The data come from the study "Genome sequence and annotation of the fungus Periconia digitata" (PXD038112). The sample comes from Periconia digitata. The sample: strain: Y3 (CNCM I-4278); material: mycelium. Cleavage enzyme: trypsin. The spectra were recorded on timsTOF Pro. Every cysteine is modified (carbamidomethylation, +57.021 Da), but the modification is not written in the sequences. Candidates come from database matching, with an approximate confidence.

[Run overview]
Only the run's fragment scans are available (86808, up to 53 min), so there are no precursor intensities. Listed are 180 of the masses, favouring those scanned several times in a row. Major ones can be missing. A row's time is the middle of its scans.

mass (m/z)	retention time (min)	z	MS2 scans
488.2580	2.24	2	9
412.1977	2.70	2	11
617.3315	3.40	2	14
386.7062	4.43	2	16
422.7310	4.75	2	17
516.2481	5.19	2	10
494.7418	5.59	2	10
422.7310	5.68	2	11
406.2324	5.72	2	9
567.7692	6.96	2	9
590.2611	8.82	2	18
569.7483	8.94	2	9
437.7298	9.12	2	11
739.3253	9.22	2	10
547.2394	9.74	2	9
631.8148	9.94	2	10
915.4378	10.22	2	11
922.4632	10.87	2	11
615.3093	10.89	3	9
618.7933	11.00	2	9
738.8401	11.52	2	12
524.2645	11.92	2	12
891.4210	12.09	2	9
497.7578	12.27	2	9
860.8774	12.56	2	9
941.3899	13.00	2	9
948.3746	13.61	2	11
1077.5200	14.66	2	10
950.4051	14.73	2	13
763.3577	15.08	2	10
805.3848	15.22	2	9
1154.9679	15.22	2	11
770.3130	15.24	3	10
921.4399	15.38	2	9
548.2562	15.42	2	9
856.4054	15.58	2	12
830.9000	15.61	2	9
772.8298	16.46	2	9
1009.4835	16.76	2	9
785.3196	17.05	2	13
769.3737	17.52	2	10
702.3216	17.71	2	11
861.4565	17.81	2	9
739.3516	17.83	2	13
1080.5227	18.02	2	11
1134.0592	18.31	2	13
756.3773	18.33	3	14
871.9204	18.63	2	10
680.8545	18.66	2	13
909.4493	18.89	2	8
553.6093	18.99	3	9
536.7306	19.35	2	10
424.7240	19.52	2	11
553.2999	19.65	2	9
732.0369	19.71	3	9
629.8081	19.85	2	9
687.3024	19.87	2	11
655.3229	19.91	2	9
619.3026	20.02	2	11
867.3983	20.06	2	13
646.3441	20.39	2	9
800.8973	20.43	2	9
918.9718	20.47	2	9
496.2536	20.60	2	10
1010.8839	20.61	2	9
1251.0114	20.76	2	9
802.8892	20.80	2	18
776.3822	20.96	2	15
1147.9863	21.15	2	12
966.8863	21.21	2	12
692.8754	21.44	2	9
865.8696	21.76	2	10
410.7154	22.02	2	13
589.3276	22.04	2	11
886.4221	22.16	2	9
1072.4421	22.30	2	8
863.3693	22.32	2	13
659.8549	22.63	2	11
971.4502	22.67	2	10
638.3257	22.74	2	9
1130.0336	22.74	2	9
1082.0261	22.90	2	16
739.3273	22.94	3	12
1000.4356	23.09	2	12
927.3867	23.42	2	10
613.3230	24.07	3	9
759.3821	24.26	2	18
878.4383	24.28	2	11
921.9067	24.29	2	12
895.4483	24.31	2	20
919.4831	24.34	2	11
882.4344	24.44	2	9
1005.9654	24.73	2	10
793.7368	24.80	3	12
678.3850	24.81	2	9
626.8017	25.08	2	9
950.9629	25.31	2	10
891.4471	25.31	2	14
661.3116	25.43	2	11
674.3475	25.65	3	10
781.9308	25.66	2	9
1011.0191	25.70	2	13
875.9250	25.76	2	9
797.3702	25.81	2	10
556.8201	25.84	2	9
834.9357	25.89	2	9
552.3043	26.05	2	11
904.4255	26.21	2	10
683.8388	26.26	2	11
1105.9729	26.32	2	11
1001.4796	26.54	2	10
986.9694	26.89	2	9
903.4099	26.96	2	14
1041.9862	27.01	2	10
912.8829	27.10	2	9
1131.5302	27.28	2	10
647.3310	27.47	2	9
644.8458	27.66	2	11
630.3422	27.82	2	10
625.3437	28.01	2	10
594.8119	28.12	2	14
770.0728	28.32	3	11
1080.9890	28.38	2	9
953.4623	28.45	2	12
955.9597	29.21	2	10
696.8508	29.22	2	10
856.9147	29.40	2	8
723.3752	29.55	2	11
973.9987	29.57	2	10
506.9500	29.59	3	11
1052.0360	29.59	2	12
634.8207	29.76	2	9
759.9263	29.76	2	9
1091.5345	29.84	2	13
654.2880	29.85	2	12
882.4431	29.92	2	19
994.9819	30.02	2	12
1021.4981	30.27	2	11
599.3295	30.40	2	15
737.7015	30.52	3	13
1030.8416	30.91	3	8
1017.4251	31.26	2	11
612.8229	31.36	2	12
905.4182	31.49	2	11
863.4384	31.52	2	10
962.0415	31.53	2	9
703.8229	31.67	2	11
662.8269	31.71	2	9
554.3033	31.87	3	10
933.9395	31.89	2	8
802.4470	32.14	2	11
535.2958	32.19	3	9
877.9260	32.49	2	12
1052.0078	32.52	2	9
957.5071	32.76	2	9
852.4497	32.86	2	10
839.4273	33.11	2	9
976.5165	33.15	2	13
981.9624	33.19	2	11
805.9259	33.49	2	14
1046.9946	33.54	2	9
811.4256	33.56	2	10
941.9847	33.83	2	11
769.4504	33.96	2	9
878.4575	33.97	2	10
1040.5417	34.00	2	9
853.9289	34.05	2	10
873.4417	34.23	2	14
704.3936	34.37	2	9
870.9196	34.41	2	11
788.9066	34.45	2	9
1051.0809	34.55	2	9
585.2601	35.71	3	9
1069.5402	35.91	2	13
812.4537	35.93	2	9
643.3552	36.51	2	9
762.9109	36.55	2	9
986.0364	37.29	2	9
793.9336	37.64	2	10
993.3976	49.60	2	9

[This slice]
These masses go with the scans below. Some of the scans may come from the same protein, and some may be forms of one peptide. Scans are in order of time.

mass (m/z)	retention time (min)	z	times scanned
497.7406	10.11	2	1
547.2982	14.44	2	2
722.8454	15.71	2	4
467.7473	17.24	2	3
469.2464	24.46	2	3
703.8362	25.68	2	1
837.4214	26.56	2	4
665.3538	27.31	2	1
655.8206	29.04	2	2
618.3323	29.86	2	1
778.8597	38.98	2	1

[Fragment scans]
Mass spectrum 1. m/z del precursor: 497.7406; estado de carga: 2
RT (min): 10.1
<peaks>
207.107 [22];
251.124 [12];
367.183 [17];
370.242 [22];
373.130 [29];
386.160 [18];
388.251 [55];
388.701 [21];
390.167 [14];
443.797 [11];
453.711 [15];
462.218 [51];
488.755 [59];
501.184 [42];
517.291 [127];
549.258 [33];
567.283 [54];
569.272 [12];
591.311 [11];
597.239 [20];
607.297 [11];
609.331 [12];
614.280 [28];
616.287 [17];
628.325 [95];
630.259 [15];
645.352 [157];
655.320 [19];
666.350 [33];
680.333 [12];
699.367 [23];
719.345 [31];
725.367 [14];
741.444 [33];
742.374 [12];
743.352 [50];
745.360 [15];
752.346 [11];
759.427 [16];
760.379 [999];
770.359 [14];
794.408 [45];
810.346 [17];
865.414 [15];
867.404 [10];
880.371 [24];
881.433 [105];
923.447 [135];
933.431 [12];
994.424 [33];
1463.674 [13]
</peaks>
Peak annotations: y6 (760.379); y5 (645.352); y7 (923.447); y4 (517.291); y5-NH3 (628.325); y3 (388.251); y7++ (462.218); y6-NH3 (743.352); DQE internal (373.130); a2 (207.107); y3-H2O (370.242); y7-NH3++ (453.711); y6-H2O (742.374)
Sequences that fit: {"AYDQEQLK": "99%"}
Source protein: Inorganic phosphate transport PHO88 (PDIGIT_LOCUS7078, A0A9W4XML6)

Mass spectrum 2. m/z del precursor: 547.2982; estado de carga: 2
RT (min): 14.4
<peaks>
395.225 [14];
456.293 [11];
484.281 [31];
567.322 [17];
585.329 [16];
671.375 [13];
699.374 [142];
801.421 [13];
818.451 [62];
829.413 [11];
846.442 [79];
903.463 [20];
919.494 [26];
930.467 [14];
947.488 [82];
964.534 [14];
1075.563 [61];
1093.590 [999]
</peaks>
Peak annotations: precursor (1093.590); b6 (699.374); b8 (947.488); b7 (846.442); b4 (484.281); y8-H2O (919.494); b5-H2O (567.322); b5 (585.329); b8-NH3 (930.467); y3 (395.225); a6 (671.375); b7-NH3 (829.413)
Sequences that fit: {"RDVITNFTK": "99%"}
Source protein: ATP synthase subunit alpha (PDIGIT_LOCUS2153, A0A9W4U388)

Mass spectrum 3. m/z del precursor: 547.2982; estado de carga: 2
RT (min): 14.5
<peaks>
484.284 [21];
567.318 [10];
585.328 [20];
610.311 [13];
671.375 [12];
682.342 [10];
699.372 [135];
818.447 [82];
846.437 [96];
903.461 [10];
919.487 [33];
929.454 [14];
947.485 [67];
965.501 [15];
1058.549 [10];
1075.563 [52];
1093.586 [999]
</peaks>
The same precursor as scan 2 and at about the same time. Recurring here: scan 2's b4, b5, b6, b7 and b8.
Peak annotations: precursor (1093.586); b6 (699.372); b7 (846.437); a7 (818.447); b8 (947.485); y8-H2O (919.487); b4 (484.284); b5 (585.328); y5 (610.311); a6 (671.375); b6-NH3 (682.342); b5-H2O (567.318)
Sequences that fit: {"RDVITNFTK": "99%"}
Source protein: ATP synthase subunit alpha (PDIGIT_LOCUS2153, A0A9W4U388)

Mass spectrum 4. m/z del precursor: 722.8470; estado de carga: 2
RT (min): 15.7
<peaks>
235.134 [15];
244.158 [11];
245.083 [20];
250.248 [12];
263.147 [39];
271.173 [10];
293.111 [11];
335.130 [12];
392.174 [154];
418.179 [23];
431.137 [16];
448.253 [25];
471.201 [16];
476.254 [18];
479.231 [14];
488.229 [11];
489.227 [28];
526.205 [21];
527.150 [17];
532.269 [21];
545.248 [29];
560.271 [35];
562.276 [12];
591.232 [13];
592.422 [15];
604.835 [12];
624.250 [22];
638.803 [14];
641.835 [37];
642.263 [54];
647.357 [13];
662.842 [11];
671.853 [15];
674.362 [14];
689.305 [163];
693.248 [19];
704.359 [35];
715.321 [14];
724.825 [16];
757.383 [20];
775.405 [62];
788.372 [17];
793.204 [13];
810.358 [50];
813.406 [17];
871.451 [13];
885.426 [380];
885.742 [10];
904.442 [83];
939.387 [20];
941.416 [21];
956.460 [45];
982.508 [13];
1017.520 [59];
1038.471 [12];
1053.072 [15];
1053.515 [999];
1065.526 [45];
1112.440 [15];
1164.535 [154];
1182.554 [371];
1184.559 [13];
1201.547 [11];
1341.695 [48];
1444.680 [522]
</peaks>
Peak annotations: y11 (1053.515); precursor (1444.680); y9 (885.426); y12 (1182.554); y7 (689.305); b3 (392.174); y12-H2O (1164.535); y10 (956.460); b5 (560.271); y5 (545.248); b4 (489.227); a5 (532.269); b8 (813.406); y8 (788.372); y4-NH3 (471.201); y4 (488.229)
Sequences that fit: {"YVEPAPVGSGEDPK": "99%"}
Source protein: Inorganic phosphate transport PHO88 (PDIGIT_LOCUS7078, A0A9W4XML6)

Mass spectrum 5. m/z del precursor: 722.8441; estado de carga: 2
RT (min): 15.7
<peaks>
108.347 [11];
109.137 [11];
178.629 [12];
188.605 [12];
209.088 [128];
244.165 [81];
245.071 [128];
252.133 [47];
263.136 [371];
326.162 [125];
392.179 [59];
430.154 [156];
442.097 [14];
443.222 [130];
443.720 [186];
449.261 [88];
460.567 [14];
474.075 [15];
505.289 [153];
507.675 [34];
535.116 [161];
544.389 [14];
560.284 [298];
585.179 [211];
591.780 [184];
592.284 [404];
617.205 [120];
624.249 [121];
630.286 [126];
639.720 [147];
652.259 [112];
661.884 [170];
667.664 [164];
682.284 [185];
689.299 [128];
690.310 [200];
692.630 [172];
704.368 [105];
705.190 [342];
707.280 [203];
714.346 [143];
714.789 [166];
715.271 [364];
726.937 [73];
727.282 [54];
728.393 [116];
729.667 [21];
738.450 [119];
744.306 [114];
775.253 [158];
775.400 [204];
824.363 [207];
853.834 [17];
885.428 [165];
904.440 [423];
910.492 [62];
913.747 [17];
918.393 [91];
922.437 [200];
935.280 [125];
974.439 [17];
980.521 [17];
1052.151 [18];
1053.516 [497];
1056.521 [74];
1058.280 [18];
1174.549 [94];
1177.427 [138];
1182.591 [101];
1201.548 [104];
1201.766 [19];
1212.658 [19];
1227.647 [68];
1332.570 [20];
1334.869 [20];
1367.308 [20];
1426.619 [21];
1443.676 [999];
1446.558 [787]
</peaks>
The same precursor as scan 4 and at about the same time. The peaks in common include scan 4's b3, y7, y9 and y11.
Peak annotations: y11 (1053.516); b2 (263.136); y12++ (591.780); y9 (885.428); precursor-NH3++ (714.346); y9++ (443.222); y7 (689.299); b12 (1201.548); y2 (244.165); b3 (392.179)
Sequences that fit: {"YVEPAPVGSGEDPK": "90%"}
Source protein: Inorganic phosphate transport PHO88 (PDIGIT_LOCUS7078, A0A9W4XML6)

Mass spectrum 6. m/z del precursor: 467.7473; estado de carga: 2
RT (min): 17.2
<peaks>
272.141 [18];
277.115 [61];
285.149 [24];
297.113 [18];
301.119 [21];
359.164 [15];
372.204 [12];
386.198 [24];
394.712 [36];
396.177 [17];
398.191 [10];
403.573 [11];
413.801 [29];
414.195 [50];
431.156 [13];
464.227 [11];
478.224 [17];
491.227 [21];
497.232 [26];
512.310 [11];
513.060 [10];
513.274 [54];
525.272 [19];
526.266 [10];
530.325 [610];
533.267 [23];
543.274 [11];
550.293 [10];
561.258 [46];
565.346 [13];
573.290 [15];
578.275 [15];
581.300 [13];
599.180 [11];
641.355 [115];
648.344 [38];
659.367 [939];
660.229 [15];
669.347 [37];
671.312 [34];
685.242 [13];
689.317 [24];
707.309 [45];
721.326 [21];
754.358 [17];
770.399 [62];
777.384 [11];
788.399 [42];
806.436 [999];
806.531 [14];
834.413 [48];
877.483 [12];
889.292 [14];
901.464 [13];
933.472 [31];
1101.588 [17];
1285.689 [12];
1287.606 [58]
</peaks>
Peak annotations: y7 (806.436); y6 (659.367); y5 (530.325); y6-H2O (641.355); FE internal (277.115); EGNL internal (414.195); b8 (788.399); y7-H2O++ (394.712); b7-H2O (671.312); b7 (689.317); y8 (877.483)
Sequences that fit: {"GAFEGNLVK": "99%"}
Source protein: Inorganic phosphate transport PHO88 (PDIGIT_LOCUS7078, A0A9W4XML6)

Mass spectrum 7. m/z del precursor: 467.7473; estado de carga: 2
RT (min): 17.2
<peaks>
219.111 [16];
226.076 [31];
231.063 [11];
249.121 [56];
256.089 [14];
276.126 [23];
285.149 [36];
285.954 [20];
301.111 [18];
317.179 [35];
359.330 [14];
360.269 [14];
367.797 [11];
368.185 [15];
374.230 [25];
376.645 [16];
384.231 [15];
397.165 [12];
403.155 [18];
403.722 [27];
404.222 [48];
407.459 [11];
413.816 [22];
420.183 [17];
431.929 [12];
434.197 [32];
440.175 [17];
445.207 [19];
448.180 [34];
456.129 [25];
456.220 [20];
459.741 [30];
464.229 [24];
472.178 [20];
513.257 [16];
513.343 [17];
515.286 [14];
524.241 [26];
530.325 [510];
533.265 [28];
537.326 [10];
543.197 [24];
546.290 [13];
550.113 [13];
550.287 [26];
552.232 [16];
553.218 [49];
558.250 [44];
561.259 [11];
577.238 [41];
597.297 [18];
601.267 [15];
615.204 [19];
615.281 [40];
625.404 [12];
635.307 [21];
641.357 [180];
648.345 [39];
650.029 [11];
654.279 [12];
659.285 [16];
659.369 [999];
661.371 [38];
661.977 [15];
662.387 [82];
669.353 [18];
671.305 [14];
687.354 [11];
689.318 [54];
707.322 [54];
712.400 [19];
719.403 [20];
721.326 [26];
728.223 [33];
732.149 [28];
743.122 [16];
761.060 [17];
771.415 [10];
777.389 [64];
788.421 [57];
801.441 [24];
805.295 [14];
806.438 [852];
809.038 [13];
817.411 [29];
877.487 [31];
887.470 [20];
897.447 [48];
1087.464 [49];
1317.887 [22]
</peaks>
The same precursor as scan 6 and at about the same time. Recurring here: that scan's b7, y5, y6, y7 and y8.
Peak annotations: y6 (659.369); y7 (806.438); y5 (530.325); y6-H2O (641.357); y7-H2O (788.421); b7 (689.318); FEGN internal (448.180); y8 (877.487); y7++ (403.722); EGN internal (301.111); AF internal (219.111); b7-H2O (671.305)
Sequences that fit: {"GAFEGNLVK": "98%"}
Source protein: Inorganic phosphate transport PHO88 (PDIGIT_LOCUS7078, A0A9W4XML6)

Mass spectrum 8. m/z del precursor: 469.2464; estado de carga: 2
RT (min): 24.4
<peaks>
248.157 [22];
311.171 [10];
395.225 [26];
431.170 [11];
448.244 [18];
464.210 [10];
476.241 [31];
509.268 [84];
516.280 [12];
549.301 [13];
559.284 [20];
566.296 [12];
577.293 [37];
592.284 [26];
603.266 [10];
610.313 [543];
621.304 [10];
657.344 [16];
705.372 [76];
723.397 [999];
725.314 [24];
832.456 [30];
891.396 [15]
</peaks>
Peak annotations: y6 (723.397); y5 (610.313); y4 (509.268); y3 (395.225); y2 (248.157); TNFT internal (464.210)
Sequences that fit: {"DVITNFTK": "99%"}
Source protein: ATP synthase subunit alpha (PDIGIT_LOCUS2153, A0A9W4U388)

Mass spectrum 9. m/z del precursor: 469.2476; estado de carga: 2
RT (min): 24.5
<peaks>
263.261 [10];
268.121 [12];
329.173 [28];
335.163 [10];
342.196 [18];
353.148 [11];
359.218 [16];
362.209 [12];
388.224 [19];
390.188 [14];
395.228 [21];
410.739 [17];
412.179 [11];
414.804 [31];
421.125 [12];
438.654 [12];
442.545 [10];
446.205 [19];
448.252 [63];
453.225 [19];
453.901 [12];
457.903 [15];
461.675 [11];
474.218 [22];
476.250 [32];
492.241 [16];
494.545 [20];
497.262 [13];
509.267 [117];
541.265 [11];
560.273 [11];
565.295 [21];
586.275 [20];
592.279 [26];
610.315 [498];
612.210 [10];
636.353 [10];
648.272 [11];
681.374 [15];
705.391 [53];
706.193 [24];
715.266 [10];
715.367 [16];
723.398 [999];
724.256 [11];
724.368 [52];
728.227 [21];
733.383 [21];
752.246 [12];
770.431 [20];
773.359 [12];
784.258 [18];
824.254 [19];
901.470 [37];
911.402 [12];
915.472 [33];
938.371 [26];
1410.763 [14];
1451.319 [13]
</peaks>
The same precursor as scan 8 and at about the same time. Shared peaks include scan 8's y3, y4, y5 and y6.
Peak annotations: y6 (723.398); y5 (610.315); y4 (509.267); y6-H2O (705.391); ITNF internal (476.250); y3 (395.228); y4-NH3 (492.241)
Sequences that fit: {"DVITNFTK": "99%"}
Source protein: ATP synthase subunit alpha (PDIGIT_LOCUS2153, A0A9W4U388)

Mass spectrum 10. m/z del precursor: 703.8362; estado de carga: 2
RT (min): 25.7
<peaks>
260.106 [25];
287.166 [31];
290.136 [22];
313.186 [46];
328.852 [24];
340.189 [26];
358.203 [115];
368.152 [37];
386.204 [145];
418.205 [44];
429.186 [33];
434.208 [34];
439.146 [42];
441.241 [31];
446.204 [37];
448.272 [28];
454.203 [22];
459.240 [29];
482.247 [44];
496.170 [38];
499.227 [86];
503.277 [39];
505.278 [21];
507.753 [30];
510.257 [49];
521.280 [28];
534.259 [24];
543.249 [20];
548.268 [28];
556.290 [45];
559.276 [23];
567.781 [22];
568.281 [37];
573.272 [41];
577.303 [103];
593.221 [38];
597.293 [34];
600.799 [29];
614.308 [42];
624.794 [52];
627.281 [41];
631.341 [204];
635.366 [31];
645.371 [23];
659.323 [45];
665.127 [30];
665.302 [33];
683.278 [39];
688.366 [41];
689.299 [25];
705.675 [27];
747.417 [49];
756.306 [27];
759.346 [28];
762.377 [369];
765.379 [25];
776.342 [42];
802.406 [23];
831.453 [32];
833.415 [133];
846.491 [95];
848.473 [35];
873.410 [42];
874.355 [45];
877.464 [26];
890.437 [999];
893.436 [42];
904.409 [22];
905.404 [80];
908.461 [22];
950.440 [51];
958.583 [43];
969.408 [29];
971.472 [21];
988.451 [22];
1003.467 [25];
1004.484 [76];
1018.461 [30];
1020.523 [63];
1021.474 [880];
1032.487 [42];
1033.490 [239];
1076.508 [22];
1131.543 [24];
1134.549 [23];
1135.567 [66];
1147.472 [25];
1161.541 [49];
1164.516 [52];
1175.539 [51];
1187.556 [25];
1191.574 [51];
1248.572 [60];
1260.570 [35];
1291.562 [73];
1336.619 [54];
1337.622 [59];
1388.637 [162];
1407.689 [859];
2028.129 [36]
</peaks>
Peak annotations: y9 (890.437); y10 (1021.474); y7 (762.377); y6 (631.341); b5 (386.204); y8 (833.415); b6-H2O (499.227); y12 (1191.574); y14-H2O++ (659.323); y9-NH3 (873.410); y6-NH3 (614.308); b9 (776.342); b8-H2O (627.281); y5 (503.277); b14 (1260.570); b12 (1018.461); b13 (1147.472); MQ internal (260.106); y10-H2O (1003.467); y11-NH3++ (559.276); y11 (1134.549); y11++ (567.781); b10 (904.409)
Sequences that fit: {"ASGGLMGAMQGGEIK": "99%"}
Source protein: Inorganic phosphate transport PHO88 (PDIGIT_LOCUS7078, A0A9W4XML6)

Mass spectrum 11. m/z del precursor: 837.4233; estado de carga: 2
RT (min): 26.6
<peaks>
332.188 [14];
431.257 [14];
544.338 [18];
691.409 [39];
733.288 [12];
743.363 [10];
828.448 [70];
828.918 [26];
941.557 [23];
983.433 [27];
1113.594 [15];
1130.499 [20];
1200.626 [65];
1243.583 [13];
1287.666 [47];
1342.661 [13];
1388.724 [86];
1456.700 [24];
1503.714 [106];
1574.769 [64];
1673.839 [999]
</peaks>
Peak annotations: none
Sequences that fit: unassigned

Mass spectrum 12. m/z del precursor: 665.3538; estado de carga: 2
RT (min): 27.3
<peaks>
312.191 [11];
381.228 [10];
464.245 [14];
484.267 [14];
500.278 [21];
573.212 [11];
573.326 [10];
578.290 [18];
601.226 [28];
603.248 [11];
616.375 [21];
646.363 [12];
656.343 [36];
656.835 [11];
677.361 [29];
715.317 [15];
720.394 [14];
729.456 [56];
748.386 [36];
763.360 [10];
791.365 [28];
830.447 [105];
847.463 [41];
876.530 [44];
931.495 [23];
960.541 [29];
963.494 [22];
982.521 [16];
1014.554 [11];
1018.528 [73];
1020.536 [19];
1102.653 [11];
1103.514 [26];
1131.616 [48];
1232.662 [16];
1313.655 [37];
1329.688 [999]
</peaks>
Peak annotations: y7 (830.447); y9 (1018.528); y10 (1131.616); precursor-H2O++ (656.343); y8 (931.495); b5 (500.278); y11 (1232.662); y5 (646.363); precursor-NH3++ (656.835); b3 (312.191)
Sequences that fit: {"PTLSTPSQMLVR": "99%"}
Source protein: Enoyl reductase (ER) domain-containing protein (PDIGIT_LOCUS4678, A0A9W4UA71)

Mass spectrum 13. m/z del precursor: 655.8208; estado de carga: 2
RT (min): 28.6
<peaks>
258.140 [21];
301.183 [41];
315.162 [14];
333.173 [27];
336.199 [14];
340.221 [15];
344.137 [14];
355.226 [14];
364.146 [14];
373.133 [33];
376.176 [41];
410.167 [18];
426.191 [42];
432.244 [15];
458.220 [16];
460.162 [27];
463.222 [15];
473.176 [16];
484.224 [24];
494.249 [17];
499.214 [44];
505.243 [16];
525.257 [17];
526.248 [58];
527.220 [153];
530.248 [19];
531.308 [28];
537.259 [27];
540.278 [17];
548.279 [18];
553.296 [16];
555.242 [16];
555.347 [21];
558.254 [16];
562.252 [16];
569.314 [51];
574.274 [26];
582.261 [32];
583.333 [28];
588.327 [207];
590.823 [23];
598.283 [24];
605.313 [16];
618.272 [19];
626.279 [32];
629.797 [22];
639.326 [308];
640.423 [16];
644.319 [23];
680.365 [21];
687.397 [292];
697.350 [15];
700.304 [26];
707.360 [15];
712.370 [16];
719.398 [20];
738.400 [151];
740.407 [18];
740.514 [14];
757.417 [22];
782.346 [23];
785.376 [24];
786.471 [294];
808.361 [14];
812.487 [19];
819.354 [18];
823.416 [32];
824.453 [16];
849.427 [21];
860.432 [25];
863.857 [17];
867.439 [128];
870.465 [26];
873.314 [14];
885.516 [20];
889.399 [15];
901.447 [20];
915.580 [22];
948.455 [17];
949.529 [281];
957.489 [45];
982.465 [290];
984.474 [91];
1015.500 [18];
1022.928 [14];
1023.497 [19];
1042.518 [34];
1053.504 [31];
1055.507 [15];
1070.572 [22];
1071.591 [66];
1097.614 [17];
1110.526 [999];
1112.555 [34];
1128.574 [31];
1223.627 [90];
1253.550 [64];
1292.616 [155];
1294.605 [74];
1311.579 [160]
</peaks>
Peak annotations: y10 (1110.526); y5 (639.326); y8 (982.465); y6 (738.400); y7 (867.439); y4 (526.248); b5-H2O (426.191); GADE internal (373.133); y9 (1053.504); y7-H2O (849.427); b3 (258.140); b6-H2O (555.242)
Sequences that fit: {"SLGADEVLDYTK": "99%"}
Source protein: Enoyl reductase (ER) domain-containing protein (PDIGIT_LOCUS4678, A0A9W4UA71)

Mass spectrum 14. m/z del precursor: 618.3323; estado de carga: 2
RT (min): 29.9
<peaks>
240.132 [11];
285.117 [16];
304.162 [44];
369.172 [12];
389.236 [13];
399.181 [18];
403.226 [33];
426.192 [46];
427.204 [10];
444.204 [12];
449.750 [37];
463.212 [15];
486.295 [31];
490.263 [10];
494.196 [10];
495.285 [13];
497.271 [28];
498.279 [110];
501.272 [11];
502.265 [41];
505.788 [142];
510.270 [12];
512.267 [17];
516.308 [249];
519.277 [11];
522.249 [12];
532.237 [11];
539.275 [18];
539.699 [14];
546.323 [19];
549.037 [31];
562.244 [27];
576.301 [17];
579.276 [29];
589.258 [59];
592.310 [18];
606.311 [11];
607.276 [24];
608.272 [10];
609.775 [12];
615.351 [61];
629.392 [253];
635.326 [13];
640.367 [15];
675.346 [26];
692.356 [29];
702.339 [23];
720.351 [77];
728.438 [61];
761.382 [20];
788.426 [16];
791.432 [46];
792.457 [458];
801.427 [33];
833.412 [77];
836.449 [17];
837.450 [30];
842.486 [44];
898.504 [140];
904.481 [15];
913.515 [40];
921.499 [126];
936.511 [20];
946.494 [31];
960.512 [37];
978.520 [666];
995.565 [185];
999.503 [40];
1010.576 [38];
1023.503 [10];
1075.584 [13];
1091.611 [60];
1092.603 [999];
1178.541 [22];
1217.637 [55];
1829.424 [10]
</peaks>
Peak annotations: y8 (978.520); y6 (792.457); y5 (629.392); y4 (516.308); y7 (921.499); b7 (720.351); y9 (1091.611); b6-H2O (589.258); b5-H2O (426.192); y2 (304.162); y8-H2O (960.512); y3 (403.226); a7 (692.356); a6 (579.276); b6 (607.276); b7-H2O (702.339); y7-NH3 (904.481); b5 (444.204); b3-H2O (240.132); EYII internal (519.277)
Sequences that fit: {"GSLGEYIIVER": "99%"}
Source protein: Enoyl reductase (ER) domain-containing protein (PDIGIT_LOCUS4678, A0A9W4UA71)

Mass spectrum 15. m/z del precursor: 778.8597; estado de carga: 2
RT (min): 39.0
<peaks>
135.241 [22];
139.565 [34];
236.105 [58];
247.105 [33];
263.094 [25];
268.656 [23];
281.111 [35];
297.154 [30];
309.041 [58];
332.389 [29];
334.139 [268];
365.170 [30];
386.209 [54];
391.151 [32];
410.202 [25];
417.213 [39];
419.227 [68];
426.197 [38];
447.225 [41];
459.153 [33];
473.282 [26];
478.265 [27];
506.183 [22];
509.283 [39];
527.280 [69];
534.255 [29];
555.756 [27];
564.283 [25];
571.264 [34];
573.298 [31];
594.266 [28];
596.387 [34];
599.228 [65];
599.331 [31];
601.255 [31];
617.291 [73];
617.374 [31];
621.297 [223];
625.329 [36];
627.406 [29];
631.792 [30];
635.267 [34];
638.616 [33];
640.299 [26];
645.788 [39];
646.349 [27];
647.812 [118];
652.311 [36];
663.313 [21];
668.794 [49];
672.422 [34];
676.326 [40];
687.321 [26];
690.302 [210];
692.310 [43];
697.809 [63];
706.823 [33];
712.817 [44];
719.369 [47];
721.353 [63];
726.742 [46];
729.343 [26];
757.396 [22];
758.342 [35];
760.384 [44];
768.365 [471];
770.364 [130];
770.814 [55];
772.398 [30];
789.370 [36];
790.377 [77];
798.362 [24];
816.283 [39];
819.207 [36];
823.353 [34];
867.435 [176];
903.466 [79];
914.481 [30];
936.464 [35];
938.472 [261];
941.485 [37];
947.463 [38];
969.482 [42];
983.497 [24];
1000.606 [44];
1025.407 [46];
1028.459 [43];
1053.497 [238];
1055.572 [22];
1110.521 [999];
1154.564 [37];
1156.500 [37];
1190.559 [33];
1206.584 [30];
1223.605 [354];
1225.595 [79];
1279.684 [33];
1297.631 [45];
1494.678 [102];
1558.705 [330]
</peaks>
Peak annotations: y11 (1110.521); y7 (768.365); y12 (1223.605); b3 (334.139); y9 (938.472); y10 (1053.497); y6 (621.297); b7 (690.302); y8 (867.435); precursor-NH3++ (770.364); a4 (419.227); y14++ (721.353); b4 (447.225); b8 (789.370); b9 (936.464); b6-H2O (601.255); y12-NH3 (1206.584); y11++ (555.756); y5 (564.283)
Sequences that fit: {"DFAIGDAVFGSLCGK": "99%"}
Source protein: Enoyl reductase (ER) domain-containing protein (PDIGIT_LOCUS4678, A0A9W4UA71)

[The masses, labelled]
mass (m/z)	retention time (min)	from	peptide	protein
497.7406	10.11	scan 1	AYDQEQLK	Inorganic phosphate transport PHO88 (A0A9W4XML6)
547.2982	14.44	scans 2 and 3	RDVITNFTK	ATP synthase subunit alpha (A0A9W4U388)
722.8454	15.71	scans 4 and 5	YVEPAPVGSGEDPK	Inorganic phosphate transport PHO88 (A0A9W4XML6)
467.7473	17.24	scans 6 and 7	GAFEGNLVK	Inorganic phosphate transport PHO88 (A0A9W4XML6)
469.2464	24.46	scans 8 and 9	DVITNFTK	ATP synthase subunit alpha (A0A9W4U388)
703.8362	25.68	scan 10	ASGGLMGAMQGGEIK	Inorganic phosphate transport PHO88 (A0A9W4XML6)
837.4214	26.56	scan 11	unknown	-
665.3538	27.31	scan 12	PTLSTPSQMLVR	Enoyl reductase (ER) domain-containing protein (A0A9W4UA71)
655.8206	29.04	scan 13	SLGADEVLDYTK	Enoyl reductase (ER) domain-containing protein (A0A9W4UA71)
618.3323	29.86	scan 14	GSLGEYIIVER	Enoyl reductase (ER) domain-containing protein (A0A9W4UA71)
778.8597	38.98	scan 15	DFAIGDAVFGSLCGK	Enoyl reductase (ER) domain-containing protein (A0A9W4UA71)

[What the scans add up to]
- Scans 1, 4, 5, 6, 7 and 10: 4 peptides of Inorganic phosphate transport PHO88 (PDIGIT_LOCUS7078, A0A9W4XML6). These scans cover residues 67-80, 88-95, 131-139 and 157-171 of its 191 residues.
- Scans 2, 3, 8 and 9: 2 peptides of ATP synthase subunit alpha (PDIGIT_LOCUS2153, A0A9W4U388). These scans cover residues 542-550 of its 553 residues.
- Scans 12, 13, 14 and 15: 4 peptides of Enoyl reductase (ER) domain-containing protein (PDIGIT_LOCUS4678, A0A9W4UA71). These scans cover residues 31-42, 89-103, 107-117 and 198-209 of its 346 residues.